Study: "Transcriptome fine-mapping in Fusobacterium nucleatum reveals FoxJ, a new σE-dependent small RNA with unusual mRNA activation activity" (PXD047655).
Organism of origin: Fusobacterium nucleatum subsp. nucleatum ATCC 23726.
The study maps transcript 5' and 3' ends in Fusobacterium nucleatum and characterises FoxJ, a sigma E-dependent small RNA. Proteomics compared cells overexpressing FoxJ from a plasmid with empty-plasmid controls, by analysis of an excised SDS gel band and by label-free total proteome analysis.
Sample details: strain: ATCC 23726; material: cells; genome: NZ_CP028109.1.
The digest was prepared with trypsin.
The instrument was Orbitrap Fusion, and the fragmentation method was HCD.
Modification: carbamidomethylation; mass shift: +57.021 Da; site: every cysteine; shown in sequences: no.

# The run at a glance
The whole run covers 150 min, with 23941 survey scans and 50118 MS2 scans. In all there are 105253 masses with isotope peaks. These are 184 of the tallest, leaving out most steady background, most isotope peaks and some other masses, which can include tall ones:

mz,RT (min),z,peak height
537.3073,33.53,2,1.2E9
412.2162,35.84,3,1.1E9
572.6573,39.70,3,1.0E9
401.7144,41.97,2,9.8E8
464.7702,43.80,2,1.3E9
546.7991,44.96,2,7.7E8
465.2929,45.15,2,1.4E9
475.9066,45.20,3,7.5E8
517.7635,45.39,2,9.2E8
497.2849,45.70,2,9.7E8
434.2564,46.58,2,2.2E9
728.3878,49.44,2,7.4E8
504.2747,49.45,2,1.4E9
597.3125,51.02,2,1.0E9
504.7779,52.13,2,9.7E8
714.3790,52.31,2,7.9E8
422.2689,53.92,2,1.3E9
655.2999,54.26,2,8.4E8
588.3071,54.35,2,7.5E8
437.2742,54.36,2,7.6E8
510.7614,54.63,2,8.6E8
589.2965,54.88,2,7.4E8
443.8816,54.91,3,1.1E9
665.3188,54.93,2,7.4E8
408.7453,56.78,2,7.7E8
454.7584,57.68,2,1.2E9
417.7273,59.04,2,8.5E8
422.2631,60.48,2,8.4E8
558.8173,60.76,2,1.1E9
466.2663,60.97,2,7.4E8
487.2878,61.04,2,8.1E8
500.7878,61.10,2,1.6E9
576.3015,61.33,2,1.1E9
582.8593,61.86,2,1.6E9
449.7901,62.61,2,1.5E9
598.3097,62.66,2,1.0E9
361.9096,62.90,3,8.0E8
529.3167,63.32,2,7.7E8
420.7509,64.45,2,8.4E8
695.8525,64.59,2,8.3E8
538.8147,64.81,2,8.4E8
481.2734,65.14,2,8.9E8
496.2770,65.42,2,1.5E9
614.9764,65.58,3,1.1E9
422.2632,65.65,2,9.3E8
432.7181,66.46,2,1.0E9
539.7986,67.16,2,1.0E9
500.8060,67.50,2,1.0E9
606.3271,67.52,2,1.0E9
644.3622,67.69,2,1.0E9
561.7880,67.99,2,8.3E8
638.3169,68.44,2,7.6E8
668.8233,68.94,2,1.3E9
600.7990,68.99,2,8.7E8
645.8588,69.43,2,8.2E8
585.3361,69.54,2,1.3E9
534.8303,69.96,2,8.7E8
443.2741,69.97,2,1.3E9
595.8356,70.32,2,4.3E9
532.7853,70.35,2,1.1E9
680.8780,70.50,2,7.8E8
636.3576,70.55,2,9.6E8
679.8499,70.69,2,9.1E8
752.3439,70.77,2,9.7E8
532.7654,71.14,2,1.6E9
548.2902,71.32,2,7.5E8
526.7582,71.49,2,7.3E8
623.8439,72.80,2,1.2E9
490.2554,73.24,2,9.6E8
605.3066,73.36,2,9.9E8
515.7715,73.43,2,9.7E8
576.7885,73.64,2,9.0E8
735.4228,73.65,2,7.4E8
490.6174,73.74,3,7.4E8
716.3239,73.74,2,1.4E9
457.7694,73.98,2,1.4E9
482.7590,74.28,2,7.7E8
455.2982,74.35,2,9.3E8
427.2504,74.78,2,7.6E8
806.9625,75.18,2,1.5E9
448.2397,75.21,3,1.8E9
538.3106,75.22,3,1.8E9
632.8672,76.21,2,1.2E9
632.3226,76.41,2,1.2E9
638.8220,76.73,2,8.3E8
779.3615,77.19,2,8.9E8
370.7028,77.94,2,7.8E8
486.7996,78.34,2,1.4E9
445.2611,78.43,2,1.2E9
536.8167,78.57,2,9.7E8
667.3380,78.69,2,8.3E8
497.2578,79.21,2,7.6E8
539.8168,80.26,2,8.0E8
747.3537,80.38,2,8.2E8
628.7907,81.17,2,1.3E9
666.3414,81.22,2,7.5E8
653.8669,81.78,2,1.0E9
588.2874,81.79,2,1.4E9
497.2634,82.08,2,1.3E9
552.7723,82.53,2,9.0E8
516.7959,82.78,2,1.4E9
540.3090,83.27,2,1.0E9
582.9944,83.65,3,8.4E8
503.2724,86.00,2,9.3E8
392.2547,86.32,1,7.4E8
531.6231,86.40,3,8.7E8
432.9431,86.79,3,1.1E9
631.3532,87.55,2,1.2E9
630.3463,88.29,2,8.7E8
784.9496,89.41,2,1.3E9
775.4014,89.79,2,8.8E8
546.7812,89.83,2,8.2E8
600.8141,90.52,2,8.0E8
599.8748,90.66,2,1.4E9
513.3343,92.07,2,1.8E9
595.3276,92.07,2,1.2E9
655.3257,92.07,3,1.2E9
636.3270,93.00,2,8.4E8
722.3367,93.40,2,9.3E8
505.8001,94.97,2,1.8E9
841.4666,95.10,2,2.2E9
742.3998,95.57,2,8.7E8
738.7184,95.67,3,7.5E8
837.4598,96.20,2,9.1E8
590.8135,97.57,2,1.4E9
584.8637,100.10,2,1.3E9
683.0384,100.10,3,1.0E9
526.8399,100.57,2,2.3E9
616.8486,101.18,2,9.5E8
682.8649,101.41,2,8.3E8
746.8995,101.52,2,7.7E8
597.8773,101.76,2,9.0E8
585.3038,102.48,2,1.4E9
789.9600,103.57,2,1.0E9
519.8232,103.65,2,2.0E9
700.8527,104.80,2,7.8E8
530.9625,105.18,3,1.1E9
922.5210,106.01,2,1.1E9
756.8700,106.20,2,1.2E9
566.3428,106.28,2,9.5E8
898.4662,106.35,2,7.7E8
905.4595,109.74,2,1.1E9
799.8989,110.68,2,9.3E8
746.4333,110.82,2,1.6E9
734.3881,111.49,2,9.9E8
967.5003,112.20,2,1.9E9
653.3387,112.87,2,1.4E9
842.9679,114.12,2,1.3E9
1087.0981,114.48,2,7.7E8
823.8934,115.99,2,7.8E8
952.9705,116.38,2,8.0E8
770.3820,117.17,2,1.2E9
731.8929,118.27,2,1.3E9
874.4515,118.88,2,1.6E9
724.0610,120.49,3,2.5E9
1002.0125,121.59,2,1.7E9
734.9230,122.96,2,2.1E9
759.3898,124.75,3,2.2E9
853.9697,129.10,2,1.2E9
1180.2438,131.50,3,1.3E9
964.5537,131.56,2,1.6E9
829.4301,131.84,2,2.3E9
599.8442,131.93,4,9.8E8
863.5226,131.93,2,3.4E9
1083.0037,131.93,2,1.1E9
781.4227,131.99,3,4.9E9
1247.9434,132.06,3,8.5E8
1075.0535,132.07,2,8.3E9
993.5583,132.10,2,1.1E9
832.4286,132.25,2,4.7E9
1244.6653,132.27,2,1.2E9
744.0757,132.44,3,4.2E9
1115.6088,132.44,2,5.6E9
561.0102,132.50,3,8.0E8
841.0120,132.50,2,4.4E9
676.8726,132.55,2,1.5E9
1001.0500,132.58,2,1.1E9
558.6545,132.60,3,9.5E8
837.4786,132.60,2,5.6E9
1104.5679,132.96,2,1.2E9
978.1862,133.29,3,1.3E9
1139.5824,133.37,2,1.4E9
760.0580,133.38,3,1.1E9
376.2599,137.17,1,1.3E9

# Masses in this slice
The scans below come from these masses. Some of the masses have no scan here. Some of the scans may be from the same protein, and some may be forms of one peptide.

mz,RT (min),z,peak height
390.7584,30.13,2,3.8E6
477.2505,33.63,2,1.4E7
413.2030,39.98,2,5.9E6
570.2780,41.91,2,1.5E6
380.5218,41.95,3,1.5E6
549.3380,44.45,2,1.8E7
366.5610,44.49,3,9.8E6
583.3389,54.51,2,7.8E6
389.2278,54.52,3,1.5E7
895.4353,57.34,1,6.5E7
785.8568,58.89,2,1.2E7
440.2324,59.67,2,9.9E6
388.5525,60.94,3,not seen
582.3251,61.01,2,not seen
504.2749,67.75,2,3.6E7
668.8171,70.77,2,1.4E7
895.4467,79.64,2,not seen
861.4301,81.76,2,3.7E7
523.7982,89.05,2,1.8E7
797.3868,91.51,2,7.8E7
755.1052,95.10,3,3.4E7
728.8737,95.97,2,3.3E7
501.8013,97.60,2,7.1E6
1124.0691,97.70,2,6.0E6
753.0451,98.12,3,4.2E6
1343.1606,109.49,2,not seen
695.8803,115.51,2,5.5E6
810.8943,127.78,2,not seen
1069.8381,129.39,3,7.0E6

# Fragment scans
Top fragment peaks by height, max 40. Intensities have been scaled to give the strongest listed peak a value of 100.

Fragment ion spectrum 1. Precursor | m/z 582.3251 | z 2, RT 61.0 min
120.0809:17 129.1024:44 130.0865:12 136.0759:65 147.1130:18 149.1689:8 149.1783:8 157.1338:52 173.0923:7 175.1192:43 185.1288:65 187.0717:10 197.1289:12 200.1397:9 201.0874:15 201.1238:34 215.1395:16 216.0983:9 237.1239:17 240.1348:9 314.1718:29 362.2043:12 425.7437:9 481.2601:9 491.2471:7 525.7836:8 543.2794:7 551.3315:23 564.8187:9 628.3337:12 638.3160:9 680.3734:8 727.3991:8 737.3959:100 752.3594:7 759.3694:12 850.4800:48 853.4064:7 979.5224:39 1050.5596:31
First choice: IAEIGEFTKR
How sure: very high
From: tRNA modification GTPase MnmE (mnmE, Q8RHA2)
Peaks accounted for: 175.1192 -> y1; 551.3315 -> y4; 680.3734 -> y5; 737.3959 -> y6; 850.4800 -> y7; 425.7437 -> y7^2+; 979.5224 -> y8; 1050.5596 -> y9; 525.7836 -> y9^2+; 185.1288 -> b2; 314.1718 -> b3; 481.2601 -> y8-H2O^2+; 157.1338 -> a2; 173.0923 -> internal-AE-CO; 187.0717 -> internal-GE; 201.0874 -> internal-AE; 120.0809 -> F immonium

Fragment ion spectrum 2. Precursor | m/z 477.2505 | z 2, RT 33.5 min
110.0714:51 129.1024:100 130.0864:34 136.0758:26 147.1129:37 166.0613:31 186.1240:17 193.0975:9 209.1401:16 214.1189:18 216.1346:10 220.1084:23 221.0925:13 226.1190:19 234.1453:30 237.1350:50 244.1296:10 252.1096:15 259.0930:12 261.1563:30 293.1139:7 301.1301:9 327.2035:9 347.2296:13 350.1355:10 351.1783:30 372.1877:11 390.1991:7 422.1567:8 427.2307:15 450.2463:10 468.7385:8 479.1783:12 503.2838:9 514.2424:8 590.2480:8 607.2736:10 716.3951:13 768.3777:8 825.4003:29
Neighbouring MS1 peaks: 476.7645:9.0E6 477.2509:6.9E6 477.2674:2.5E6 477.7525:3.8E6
First choice: KGYEELSK
How sure: very high
From: Glucose-6-phosphate isomerase (pgi, Q8RHH5)
Peaks accounted for: 147.1129 -> y1; 234.1453 -> y2; 347.2296 -> y3; 768.3777 -> y6; 825.4003 -> y7; 186.1240 -> b2; 607.2736 -> b5; 129.1024 -> y1-H2O; 130.0864 -> y1-NH3; 216.1346 -> y2-H2O; 590.2480 -> b5-NH3; 468.7385 -> precursor-NH3^2+; 350.1355 -> internal-GYE; 422.1567 -> internal-YEE; 479.1783 -> internal-GYEE; 136.0758 -> Y immonium
Apparently also in the isolation window: VHNVLENK (2+), giving 237.1350 -> b2; 261.1563 -> y2; 351.1783 -> b3; 390.1991 -> y3; 450.2463 -> b4; 503.2838 -> y4; 716.3951 -> y6

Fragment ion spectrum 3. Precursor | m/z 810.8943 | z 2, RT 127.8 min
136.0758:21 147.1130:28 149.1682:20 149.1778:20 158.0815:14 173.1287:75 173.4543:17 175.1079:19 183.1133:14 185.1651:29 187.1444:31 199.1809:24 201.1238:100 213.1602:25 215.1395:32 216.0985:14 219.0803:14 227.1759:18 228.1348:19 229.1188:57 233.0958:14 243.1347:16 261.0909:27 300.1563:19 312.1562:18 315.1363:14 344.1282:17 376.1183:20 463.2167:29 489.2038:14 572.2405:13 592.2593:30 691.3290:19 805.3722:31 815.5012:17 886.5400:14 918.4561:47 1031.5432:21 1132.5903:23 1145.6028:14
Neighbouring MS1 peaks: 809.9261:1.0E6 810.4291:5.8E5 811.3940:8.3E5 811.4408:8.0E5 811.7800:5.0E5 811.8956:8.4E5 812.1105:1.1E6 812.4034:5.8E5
First choice: N[Deamidated]LMETILNVENSDK
How sure: very high
From: Glucose-6-phosphate isomerase (pgi, Q8RHH5)
Peaks accounted for: 147.1130 -> y1; 463.2167 -> y4; 592.2593 -> y5; 691.3290 -> y6; 805.3722 -> y7; 918.4561 -> y8; 1031.5432 -> y9; 1132.5903 -> y10; 229.1188 -> b2; 489.2038 -> b4; 572.2405 -> b5-H2O; 201.1238 -> a2; 187.1444 -> internal-TI-CO; 199.1809 -> internal-IL-CO; 215.1395 -> internal-TI; 227.1759 -> internal-IL; 228.1348 -> internal-LN; 233.0958 -> internal-ME-CO; 261.0909 -> internal-ME

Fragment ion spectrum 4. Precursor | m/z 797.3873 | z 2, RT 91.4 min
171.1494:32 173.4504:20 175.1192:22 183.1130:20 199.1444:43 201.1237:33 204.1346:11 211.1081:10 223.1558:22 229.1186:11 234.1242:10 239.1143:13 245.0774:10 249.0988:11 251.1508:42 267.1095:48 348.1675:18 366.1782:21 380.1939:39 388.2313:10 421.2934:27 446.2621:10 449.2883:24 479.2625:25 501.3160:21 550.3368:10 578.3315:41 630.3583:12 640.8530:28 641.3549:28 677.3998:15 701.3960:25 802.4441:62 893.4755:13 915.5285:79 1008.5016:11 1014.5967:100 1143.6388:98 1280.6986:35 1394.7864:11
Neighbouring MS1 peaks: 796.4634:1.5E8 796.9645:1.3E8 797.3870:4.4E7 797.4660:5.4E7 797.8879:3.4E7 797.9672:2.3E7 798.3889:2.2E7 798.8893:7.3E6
First choice: EVEDLDGLNYLEGK
How sure: high
From: Glucose-6-phosphate isomerase (pgi, Q8RHH5)
Peaks accounted for: 204.1346 -> y2; 446.2621 -> y4; 893.4755 -> y8; 1008.5016 -> y9; 229.1186 -> b2; 211.1081 -> b2-H2O; 201.1237 -> a2
Apparently also in the isolation window: VVLHEVLTAELAAAR (2+), giving 175.1192 -> y1; 199.1444 -> b2; 388.2313 -> y4; 449.2883 -> b4; 501.3160 -> y5; 578.3315 -> b5; 630.3583 -> y6; 677.3998 -> b6; 701.3960 -> y7; 802.4441 -> y8; 915.5285 -> y9; 1014.5967 -> y10; 1143.6388 -> y11; 1280.6986 -> y12

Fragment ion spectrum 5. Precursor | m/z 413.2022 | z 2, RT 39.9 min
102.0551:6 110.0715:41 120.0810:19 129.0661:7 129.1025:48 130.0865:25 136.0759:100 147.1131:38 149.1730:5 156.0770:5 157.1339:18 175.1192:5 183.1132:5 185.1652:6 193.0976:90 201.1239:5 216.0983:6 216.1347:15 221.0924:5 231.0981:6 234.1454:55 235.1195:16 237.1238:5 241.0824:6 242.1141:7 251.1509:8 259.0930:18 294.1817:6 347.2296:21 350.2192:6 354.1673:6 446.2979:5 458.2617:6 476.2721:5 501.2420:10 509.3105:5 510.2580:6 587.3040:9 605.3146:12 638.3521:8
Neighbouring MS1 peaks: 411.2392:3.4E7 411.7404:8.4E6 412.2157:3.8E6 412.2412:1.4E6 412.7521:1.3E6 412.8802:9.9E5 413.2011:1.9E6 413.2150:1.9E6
Against scan 2, the neutral mass is about 128.10 Da lighter. Recurring here: scan 2's y1, y2 and y3.
First choice: GYEELSK
How sure: very high
From: Glucose-6-phosphate isomerase (pgi, Q8RHH5)
Peaks accounted for: 147.1131 -> y1; 234.1454 -> y2; 347.2296 -> y3; 476.2721 -> y4; 605.3146 -> y5; 221.0924 -> b2; 129.1025 -> y1-H2O; 130.0865 -> y1-NH3; 216.1347 -> y2-H2O; 458.2617 -> y4-H2O; 587.3040 -> y5-H2O; 193.0976 -> a2; 183.1132 -> internal-LS-H2O; 201.1239 -> internal-LS; 231.0981 -> internal-EE-CO; 241.0824 -> internal-EE-H2O; 259.0930 -> internal-EE; 102.0551 -> E immonium; 136.0759 -> Y immonium

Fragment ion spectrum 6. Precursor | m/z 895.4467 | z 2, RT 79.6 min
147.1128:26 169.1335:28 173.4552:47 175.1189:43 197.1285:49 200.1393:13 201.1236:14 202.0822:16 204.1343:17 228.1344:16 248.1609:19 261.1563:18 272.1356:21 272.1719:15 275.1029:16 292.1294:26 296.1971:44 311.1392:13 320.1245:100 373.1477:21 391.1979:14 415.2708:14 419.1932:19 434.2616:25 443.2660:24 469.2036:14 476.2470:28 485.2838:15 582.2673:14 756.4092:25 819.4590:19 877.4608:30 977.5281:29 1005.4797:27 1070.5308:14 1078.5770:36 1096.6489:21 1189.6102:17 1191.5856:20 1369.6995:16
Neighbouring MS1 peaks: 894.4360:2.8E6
First choice: NSGNILSVGNMNISQNK
How sure: high
From: Filamentous hemeagglutinin family domain protein (HMPREF0397_1811, D5RF26)
Peaks accounted for: 147.1128 -> y1; 261.1563 -> y2; 476.2470 -> y4; 1005.4797 -> y9; 1191.5856 -> y11; 202.0822 -> b2; 373.1477 -> b4; 469.2036 -> b5-NH3

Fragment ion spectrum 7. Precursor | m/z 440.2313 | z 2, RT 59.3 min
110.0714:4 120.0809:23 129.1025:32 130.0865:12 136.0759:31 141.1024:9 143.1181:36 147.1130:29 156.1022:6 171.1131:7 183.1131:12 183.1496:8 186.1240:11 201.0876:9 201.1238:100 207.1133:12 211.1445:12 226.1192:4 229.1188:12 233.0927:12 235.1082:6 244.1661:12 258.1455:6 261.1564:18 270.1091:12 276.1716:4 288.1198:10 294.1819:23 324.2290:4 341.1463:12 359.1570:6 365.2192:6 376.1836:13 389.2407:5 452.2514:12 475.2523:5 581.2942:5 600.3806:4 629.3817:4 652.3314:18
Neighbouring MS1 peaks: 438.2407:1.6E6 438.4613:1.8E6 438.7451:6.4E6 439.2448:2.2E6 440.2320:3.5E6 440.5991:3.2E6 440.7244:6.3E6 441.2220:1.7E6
First choice: GLSFVN[Deamidated]NK
How sure: high
Could also be: GLSFVNN[Deamidated]K [very low]
From: Glucose-6-phosphate isomerase (pgi, Q8RHH5)
Peaks accounted for under the best match: 147.1130 -> y1; 261.1564 -> y2; 376.1836 -> y3; 475.2523 -> y4; 171.1131 -> b2; 258.1455 -> b3; 129.1025 -> y1-H2O; 130.0865 -> y1-NH3; 359.1570 -> y3-NH3; 143.1181 -> a2; 120.0809 -> F immonium

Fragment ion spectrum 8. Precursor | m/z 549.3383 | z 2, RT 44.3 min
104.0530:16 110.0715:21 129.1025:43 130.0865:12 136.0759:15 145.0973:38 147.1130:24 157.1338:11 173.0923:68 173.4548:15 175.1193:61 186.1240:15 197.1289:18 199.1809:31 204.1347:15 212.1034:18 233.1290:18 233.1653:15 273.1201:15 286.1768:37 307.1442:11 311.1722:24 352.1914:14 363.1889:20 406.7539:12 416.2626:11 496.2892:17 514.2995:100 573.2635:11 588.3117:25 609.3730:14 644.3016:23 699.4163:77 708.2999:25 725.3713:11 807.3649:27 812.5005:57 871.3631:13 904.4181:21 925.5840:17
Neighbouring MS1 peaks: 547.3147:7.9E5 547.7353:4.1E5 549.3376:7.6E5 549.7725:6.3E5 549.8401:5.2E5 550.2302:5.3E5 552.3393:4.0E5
First choice: TAIIGKPNVGK
How sure: very high
From: tRNA modification GTPase MnmE (mnmE, Q8RHA2)
Peaks accounted for: 147.1130 -> y1; 204.1347 -> y2; 514.2995 -> y5; 699.4163 -> y7; 812.5005 -> y8; 406.7539 -> y8^2+; 925.5840 -> y9; 173.0923 -> b2; 286.1768 -> b3; 129.1025 -> y1-H2O; 130.0865 -> y1-NH3; 186.1240 -> y2-H2O; 145.0973 -> a2; 212.1034 -> internal-PN; 311.1722 -> internal-PNV

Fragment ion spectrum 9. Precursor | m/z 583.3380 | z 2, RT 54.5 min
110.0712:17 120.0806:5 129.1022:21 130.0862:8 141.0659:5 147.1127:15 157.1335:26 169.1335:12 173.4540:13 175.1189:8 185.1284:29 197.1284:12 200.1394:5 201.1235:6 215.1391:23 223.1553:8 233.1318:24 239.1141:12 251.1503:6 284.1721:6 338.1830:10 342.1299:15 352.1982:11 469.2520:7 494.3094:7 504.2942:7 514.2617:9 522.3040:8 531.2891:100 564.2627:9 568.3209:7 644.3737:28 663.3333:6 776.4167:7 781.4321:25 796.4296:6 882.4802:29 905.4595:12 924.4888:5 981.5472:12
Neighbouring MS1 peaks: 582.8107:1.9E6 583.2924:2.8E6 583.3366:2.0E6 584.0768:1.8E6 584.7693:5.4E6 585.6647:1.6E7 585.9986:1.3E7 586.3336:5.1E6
First choice: AIVTHIPGTTR
How sure: very high
From: tRNA modification GTPase MnmE (mnmE, Q8RHA2)
Peaks accounted for: 175.1189 -> y1; 531.2891 -> y5; 644.3737 -> y6; 781.4321 -> y7; 882.4802 -> y8; 981.5472 -> y9; 185.1284 -> b2; 522.3040 -> b5; 514.2617 -> y5-NH3; 504.2942 -> b5-H2O; 157.1335 -> a2; 494.3094 -> a5; 201.1235 -> internal-VT; 223.1553 -> internal-HI-CO; 239.1141 -> internal-TH; 251.1503 -> internal-HI; 338.1830 -> internal-VTH; 352.1982 -> internal-THI; 110.0712 -> H immonium

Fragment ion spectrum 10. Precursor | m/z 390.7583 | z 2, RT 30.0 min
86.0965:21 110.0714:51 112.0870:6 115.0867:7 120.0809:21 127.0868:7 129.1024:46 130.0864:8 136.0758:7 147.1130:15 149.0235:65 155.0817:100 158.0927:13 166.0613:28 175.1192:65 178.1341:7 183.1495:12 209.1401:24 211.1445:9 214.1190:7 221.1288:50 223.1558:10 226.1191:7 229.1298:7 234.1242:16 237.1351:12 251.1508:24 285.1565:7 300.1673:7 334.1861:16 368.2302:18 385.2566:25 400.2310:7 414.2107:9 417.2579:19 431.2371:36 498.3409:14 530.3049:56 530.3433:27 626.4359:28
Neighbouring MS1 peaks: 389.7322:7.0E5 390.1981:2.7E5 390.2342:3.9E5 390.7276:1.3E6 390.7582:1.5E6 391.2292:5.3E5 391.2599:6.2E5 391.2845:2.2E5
First choice: unidentified

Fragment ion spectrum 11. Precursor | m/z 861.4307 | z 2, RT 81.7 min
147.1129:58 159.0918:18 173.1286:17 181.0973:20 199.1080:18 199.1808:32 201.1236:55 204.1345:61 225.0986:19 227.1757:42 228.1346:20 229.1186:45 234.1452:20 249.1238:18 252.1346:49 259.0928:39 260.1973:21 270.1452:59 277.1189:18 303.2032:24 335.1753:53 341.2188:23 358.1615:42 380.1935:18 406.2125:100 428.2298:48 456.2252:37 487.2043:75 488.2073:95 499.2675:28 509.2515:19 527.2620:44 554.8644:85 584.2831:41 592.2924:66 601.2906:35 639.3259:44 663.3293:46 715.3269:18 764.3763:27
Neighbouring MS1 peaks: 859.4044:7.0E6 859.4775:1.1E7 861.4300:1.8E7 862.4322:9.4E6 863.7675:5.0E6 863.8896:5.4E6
First choice: KEVEDLDGLNYLEGK
How sure: low
From: Glucose-6-phosphate isomerase (pgi, Q8RHH5), if the peptide is right
Peaks accounted for: 147.1129 -> y1; 204.1345 -> y2; 601.2906 -> b5; 592.2924 -> y5-NH3

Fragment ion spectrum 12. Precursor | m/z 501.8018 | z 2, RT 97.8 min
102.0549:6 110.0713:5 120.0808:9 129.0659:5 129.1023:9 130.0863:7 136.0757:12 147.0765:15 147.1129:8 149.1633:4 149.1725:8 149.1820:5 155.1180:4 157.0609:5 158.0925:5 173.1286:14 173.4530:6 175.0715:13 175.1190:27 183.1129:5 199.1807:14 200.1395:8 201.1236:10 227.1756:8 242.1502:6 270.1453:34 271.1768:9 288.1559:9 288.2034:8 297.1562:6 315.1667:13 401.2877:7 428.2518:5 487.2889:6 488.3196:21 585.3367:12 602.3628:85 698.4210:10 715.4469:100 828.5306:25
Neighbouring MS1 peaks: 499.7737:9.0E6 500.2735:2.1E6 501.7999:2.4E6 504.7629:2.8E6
First choice: SSILNSLLR
How sure: very high
From: tRNA modification GTPase MnmE (mnmE, Q8RHA2)
Peaks accounted for: 175.1190 -> y1; 288.2034 -> y2; 401.2877 -> y3; 488.3196 -> y4; 602.3628 -> y5; 715.4469 -> y6; 828.5306 -> y7; 175.0715 -> b2; 288.1559 -> b3; 158.0925 -> y1-NH3; 271.1768 -> y2-NH3; 585.3367 -> y5-NH3; 698.4210 -> y6-NH3; 157.0609 -> b2-H2O; 270.1453 -> b3-H2O; 147.0765 -> a2; 173.1286 -> internal-SI-CO; 183.1129 -> internal-SI-H2O; 199.1807 -> internal-IL-CO; 201.1236 -> internal-SI; 227.1756 -> internal-IL; 297.1562 -> internal-LNS-H2O; 315.1667 -> internal-LNS; 428.2518 -> internal-SILN

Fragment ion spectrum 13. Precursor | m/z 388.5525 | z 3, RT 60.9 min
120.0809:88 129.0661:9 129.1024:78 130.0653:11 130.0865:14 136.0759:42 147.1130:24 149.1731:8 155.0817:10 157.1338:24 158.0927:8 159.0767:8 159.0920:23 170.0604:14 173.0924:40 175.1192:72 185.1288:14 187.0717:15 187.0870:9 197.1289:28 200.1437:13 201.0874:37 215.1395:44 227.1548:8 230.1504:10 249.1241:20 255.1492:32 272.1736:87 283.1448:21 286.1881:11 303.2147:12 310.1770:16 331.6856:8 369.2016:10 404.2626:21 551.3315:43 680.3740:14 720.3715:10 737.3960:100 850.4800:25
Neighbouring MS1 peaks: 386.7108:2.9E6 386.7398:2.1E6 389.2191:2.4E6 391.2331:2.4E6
Same neutral mass as scan 1, in a different charge state and at about the same time. The peaks in common include scan 1's b2, y1, y4, y5, y6 and y7.
First choice: IAEIGEFTKR
How sure: very high
From: tRNA modification GTPase MnmE (mnmE, Q8RHA2)
Peaks accounted for: 175.1192 -> y1; 303.2147 -> y2; 404.2626 -> y3; 551.3315 -> y4; 680.3740 -> y5; 737.3960 -> y6; 369.2016 -> y6^2+; 850.4800 -> y7; 185.1288 -> b2; 158.0927 -> y1-NH3; 286.1881 -> y2-NH3; 331.6856 -> y5-H2O^2+; 720.3715 -> y6-NH3; 157.1338 -> a2; 159.0767 -> internal-GE-CO; 173.0924 -> internal-AE-CO; 187.0717 -> internal-GE; 201.0874 -> internal-AE; 230.1504 -> internal-TK; 249.1241 -> internal-FT; 120.0809 -> F immonium

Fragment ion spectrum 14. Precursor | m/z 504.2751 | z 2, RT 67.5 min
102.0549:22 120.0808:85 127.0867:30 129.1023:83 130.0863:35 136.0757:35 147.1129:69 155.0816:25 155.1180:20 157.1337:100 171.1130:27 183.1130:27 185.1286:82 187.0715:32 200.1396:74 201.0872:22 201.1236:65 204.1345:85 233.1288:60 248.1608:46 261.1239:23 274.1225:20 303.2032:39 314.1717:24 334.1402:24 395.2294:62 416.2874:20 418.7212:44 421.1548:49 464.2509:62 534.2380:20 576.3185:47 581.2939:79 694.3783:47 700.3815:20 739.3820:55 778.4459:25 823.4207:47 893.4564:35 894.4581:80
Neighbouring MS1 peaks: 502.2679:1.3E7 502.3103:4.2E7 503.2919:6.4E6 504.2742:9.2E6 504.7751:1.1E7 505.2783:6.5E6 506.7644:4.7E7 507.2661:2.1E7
Relative to scan 1, the neutral mass is about 156.10 Da lighter. Recurring here: that scan's b2 and b3. Shifted by that mass: scan 1's y4 to 395.2294 (y3 here), y6 to 581.2939 (y5 here), y7 to 694.3783 (y6 here), y8 to 823.4207 (y7 here), y9 to 894.4581 (y8 here).
First choice: IAEIGEFTK
How sure: very high
From: tRNA modification GTPase MnmE (mnmE, Q8RHA2)
Peaks accounted for: 147.1129 -> y1; 248.1608 -> y2; 395.2294 -> y3; 581.2939 -> y5; 694.3783 -> y6; 823.4207 -> y7; 894.4581 -> y8; 185.1286 -> b2; 314.1717 -> b3; 129.1023 -> y1-H2O; 130.0863 -> y1-NH3; 157.1337 -> a2; 187.0715 -> internal-GE; 201.0872 -> internal-AE; 334.1402 -> internal-GEF; 102.0549 -> E immonium; 120.0808 -> F immonium
Apparently also in the isolation window: IGPYCIVGK (2+), giving 171.1130 -> b2; 204.1345 -> y2; 303.2032 -> y3; 416.2874 -> y4; 576.3185 -> y5; 739.3820 -> y6; 893.4564 -> y8

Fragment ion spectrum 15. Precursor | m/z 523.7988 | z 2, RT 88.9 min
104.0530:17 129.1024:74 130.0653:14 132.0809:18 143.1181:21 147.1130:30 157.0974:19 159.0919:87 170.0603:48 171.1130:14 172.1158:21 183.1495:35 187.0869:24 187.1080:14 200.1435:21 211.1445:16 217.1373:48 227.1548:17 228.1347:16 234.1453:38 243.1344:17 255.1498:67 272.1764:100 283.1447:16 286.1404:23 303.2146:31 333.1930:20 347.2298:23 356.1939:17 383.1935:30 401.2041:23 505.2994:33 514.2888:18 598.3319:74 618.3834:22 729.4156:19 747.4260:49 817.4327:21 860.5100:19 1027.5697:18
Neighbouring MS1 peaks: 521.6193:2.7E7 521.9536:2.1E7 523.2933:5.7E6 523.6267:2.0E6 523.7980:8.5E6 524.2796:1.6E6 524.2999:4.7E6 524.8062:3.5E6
First choice: WIEISALSK
How sure: very high
From: tRNA modification GTPase MnmE (mnmE, Q8RHA2)
Peaks accounted for: 147.1130 -> y1; 234.1453 -> y2; 347.2298 -> y3; 505.2994 -> y5; 618.3834 -> y6; 747.4260 -> y7; 860.5100 -> y8; 129.1024 -> y1-H2O; 729.4156 -> y7-H2O; 272.1764 -> a2; 401.2041 -> internal-EISA; 159.0919 -> W immonium

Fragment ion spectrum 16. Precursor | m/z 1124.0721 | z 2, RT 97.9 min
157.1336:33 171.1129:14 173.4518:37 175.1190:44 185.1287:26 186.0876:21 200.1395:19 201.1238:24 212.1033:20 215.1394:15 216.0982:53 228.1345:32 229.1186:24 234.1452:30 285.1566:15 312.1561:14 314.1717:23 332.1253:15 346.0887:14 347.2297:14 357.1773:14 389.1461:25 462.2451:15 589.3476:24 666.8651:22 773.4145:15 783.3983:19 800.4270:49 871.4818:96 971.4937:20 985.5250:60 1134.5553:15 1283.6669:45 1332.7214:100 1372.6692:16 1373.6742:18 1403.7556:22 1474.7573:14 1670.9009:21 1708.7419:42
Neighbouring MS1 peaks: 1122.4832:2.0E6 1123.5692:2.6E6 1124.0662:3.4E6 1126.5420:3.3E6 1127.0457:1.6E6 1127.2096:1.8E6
First choice: DLTNSQLGGLIYGNPNLQNSK via the M+1 peak
How sure: low
Could also be: DLTN[Deamidated]SQLGGLIYGNPNLQNSK [very low]; DLTNSQ[Deamidated]LGGLIYGNPNLQNSK [very low]
From: Filamentous hemeagglutinin family domain protein (HMPREF0397_1811, D5RF26)
Peaks accounted for under the best match: 234.1452 -> y2; 800.4270 -> y7; 971.4937 -> y9; 1134.5553 -> y10; 1474.7573 -> y14; 229.1186 -> b2; 783.3983 -> y7-NH3; 312.1561 -> b3-H2O; 201.1238 -> a2

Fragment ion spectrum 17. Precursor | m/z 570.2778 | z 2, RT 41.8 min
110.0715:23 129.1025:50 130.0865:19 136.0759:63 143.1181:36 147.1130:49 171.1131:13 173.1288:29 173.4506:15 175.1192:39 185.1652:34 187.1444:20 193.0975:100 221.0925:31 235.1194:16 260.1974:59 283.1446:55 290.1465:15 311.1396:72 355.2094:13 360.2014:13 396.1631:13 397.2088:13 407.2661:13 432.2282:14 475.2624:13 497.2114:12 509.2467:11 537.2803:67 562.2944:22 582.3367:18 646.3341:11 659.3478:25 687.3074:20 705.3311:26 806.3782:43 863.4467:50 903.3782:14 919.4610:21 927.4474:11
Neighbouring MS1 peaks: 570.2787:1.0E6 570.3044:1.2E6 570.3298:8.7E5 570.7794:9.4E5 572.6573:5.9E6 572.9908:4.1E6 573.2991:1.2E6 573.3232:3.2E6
First choice: GYLTGNHSYK
How sure: very high
From: Filamentous hemeagglutinin family domain protein (HMPREF0397_1811, D5RF26)
Peaks accounted for: 147.1130 -> y1; 397.2088 -> y3; 705.3311 -> y6; 806.3782 -> y7; 919.4610 -> y8; 221.0925 -> b2; 129.1025 -> y1-H2O; 130.0865 -> y1-NH3; 193.0975 -> a2; 396.1631 -> internal-GNHS; 110.0715 -> H immonium; 136.0759 -> Y immonium

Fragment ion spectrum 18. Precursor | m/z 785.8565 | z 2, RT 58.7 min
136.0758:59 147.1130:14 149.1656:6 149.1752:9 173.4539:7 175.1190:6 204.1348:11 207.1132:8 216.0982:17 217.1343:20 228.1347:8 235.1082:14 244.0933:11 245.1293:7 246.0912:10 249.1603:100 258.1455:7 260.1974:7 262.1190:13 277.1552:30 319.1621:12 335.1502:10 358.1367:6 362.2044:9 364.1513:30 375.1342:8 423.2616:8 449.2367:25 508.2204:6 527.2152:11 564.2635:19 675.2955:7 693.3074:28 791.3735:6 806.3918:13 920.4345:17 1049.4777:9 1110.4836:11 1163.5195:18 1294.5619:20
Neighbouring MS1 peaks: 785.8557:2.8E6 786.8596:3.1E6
First choice: YIMNENIEDSSQK
How sure: very high
From: tRNA modification GTPase MnmE (mnmE, Q8RHA2)
Peaks accounted for: 147.1130 -> y1; 362.2044 -> y3; 449.2367 -> y4; 564.2635 -> y5; 693.3074 -> y6; 806.3918 -> y7; 920.4345 -> y8; 1049.4777 -> y9; 1163.5195 -> y10; 1294.5619 -> y11; 277.1552 -> b2; 258.1455 -> y2-NH3; 675.2955 -> y6-H2O; 249.1603 -> a2; 216.0982 -> internal-SQ; 228.1347 -> internal-NI; 244.0933 -> internal-NE; 246.0912 -> internal-MN; 358.1367 -> internal-NEN; 375.1342 -> internal-MNE; 136.0758 -> Y immonium

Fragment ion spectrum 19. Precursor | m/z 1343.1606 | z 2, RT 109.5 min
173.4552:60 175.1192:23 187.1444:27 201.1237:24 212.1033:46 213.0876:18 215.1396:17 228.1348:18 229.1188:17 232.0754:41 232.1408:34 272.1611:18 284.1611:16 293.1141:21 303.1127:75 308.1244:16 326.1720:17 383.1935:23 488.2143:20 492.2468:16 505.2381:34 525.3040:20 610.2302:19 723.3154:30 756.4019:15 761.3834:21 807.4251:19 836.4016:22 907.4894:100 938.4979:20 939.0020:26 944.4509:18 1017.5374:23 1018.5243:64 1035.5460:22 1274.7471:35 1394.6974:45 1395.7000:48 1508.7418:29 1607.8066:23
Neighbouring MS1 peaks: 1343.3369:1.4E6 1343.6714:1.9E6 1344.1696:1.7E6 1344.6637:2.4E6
First choice: ACAISGYLLEVNPFDQPGVESYKK
How sure: high
From: Glucose-6-phosphate isomerase (pgi, Q8RHH5)
Peaks accounted for: 525.3040 -> y4; 907.4894 -> y8; 1035.5460 -> y9; 1394.6974 -> y12; 1508.7418 -> y13; 1607.8066 -> y14; 232.0754 -> b2; 303.1127 -> b3; 723.3154 -> b7; 836.4016 -> b8; 1017.5374 -> y9-H2O; 1018.5243 -> y9-NH3; 201.1237 -> internal-IS; 212.1033 -> internal-NP; 229.1188 -> internal-EV; 272.1611 -> internal-AIS; 308.1244 -> internal-SGY; 383.1935 -> internal-PGVE; 488.2143 -> internal-PFDQ; 1395.7000 -> y12 isotope

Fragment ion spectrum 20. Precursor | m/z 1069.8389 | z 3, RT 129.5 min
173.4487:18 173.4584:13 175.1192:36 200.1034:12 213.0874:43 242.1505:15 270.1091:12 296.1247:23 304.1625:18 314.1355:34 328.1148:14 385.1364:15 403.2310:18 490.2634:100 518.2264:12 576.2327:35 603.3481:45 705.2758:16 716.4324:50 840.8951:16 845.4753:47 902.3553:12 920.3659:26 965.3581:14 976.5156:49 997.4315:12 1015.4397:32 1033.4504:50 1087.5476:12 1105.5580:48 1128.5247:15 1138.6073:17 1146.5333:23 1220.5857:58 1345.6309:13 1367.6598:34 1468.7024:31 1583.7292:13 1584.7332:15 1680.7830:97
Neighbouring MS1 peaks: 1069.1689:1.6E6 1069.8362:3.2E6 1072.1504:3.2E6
First choice: not identified

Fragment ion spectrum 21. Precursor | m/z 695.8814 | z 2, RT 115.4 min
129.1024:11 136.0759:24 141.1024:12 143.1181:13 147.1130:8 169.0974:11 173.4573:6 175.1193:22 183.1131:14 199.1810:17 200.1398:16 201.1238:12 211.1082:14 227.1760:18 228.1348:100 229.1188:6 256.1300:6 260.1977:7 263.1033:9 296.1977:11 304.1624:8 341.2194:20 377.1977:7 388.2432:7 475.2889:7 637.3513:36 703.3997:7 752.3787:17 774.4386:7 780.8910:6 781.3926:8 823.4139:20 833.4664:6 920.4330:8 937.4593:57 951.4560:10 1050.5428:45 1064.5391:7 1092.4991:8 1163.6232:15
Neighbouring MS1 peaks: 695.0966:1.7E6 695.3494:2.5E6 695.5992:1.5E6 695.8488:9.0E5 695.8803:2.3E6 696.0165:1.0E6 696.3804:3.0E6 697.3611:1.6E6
First choice: LNILNADFLAMR
How sure: low
Could also be: INILNADFLAMR [low]
From: Ribonuclease HII (rnhB, Q8RDX3)
Peaks accounted for under the best match: 175.1193 -> y1; 377.1977 -> y3; 637.3513 -> y5; 752.3787 -> y6; 823.4139 -> y7; 937.4593 -> y8; 1050.5428 -> y9; 1163.6232 -> y10; 228.1348 -> b2; 341.2194 -> b3; 920.4330 -> y8-NH3; 211.1082 -> b2-NH3; 200.1398 -> a2; 199.1810 -> internal-IL-CO; 227.1760 -> internal-IL; 263.1033 -> internal-DF

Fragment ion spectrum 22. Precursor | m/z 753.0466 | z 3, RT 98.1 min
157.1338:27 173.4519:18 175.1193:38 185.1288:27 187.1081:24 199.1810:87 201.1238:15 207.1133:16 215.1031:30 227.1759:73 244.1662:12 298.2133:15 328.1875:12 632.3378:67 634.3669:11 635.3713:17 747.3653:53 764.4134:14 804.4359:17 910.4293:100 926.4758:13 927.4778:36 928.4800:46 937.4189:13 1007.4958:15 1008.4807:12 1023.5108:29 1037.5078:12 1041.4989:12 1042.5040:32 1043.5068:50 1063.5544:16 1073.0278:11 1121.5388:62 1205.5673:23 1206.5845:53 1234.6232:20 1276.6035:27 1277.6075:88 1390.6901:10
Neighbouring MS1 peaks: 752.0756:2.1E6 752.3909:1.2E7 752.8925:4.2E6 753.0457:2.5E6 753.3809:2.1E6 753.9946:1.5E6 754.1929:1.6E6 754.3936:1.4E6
First choice: no peptide assigned

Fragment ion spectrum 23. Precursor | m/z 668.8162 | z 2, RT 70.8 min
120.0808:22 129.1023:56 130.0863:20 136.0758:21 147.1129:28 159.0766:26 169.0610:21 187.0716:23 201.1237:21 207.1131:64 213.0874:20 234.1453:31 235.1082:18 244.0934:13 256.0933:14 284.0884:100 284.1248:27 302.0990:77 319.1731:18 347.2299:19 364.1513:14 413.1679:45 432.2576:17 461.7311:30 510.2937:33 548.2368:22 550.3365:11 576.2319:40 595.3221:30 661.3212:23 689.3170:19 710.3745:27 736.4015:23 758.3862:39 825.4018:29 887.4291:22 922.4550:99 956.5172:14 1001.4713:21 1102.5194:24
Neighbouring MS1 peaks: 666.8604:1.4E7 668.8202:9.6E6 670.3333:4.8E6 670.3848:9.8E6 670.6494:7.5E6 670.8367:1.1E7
First choice: SFTNEYYLGSR
How sure: high
From: Sodium/pantothenate symporter (panF, D5RAU9)
Peaks accounted for: 319.1731 -> y3; 432.2576 -> y4; 595.3221 -> y5; 758.3862 -> y6; 887.4291 -> y7; 1001.4713 -> y8; 1102.5194 -> y9; 235.1082 -> b2; 207.1131 -> a2; 120.0808 -> F immonium; 136.0758 -> Y immonium

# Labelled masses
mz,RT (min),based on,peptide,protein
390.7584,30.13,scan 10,unassigned,-
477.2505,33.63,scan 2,KGYEELSK,pgi
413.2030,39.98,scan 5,GYEELSK,pgi
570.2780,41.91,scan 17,GYLTGNHSYK,Filamentous hemeagglutinin family domain protein (D5RF26)
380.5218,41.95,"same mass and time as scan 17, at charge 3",GYLTGNHSYK,Filamentous hemeagglutinin family domain protein (D5RF26)
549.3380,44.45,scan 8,TAIIGKPNVGK,mnmE
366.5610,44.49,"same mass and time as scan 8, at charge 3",TAIIGKPNVGK,mnmE
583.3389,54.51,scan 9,AIVTHIPGTTR,mnmE
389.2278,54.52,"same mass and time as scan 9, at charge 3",AIVTHIPGTTR,mnmE
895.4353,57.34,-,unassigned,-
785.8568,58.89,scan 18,YIMNENIEDSSQK,mnmE
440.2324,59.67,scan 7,GLSFVN[Deamidated]NK (site uncertain),pgi
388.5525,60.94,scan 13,IAEIGEFTKR,mnmE
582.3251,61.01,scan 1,IAEIGEFTKR,mnmE
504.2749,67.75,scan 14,IAEIGEFTK,mnmE
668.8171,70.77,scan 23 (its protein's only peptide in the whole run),SFTNEYYLGSR,panF (rests on one peptide)
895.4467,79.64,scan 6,NSGNILSVGNMNISQNK,Filamentous hemeagglutinin family domain protein (D5RF26)
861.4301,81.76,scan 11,KEVEDLDGLNYLEGK (uncertain),"pgi, if the peptide is right"
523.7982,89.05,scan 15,WIEISALSK,mnmE
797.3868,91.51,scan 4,EVEDLDGLNYLEGK,pgi
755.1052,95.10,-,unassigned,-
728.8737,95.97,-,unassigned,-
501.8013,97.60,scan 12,SSILNSLLR,mnmE
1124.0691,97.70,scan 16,DLTNSQLGGLIYGNPNLQNSK via the M+1 peak (uncertain),Filamentous hemeagglutinin family domain protein (D5RF26)
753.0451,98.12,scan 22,unassigned,-
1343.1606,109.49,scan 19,ACAISGYLLEVNPFDQPGVESYKK,pgi
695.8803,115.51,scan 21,LNILNADFLAMR (I or L uncertain),rnhB
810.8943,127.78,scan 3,N[Deamidated]LMETILNVENSDK,pgi
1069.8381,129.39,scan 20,unassigned,-

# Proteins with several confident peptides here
- Scans 1, 8, 9, 12, 13, 14, 15 and 18: 7 peptides of tRNA modification GTPase MnmE (mnmE, Q8RHA2). These scans cover residues 108-117, 222-241, 245-255, 352-360 and 373-385 of its 455 residues.
- Scans 2, 3, 4, 5, 7 and 19: 6 peptides of Glucose-6-phosphate isomerase (pgi, Q8RHH5). These scans cover residues 321-334, 341-362, 401-424 and 433-440 of its 448 residues. Scan 11 may belong here too.
- Scans 6, 16 and 17: 3 peptides of Filamentous hemeagglutinin family domain protein (HMPREF0397_1811, D5RF26). These scans cover residues 79-99, 620-636 and 957-966 of its 2634 residues.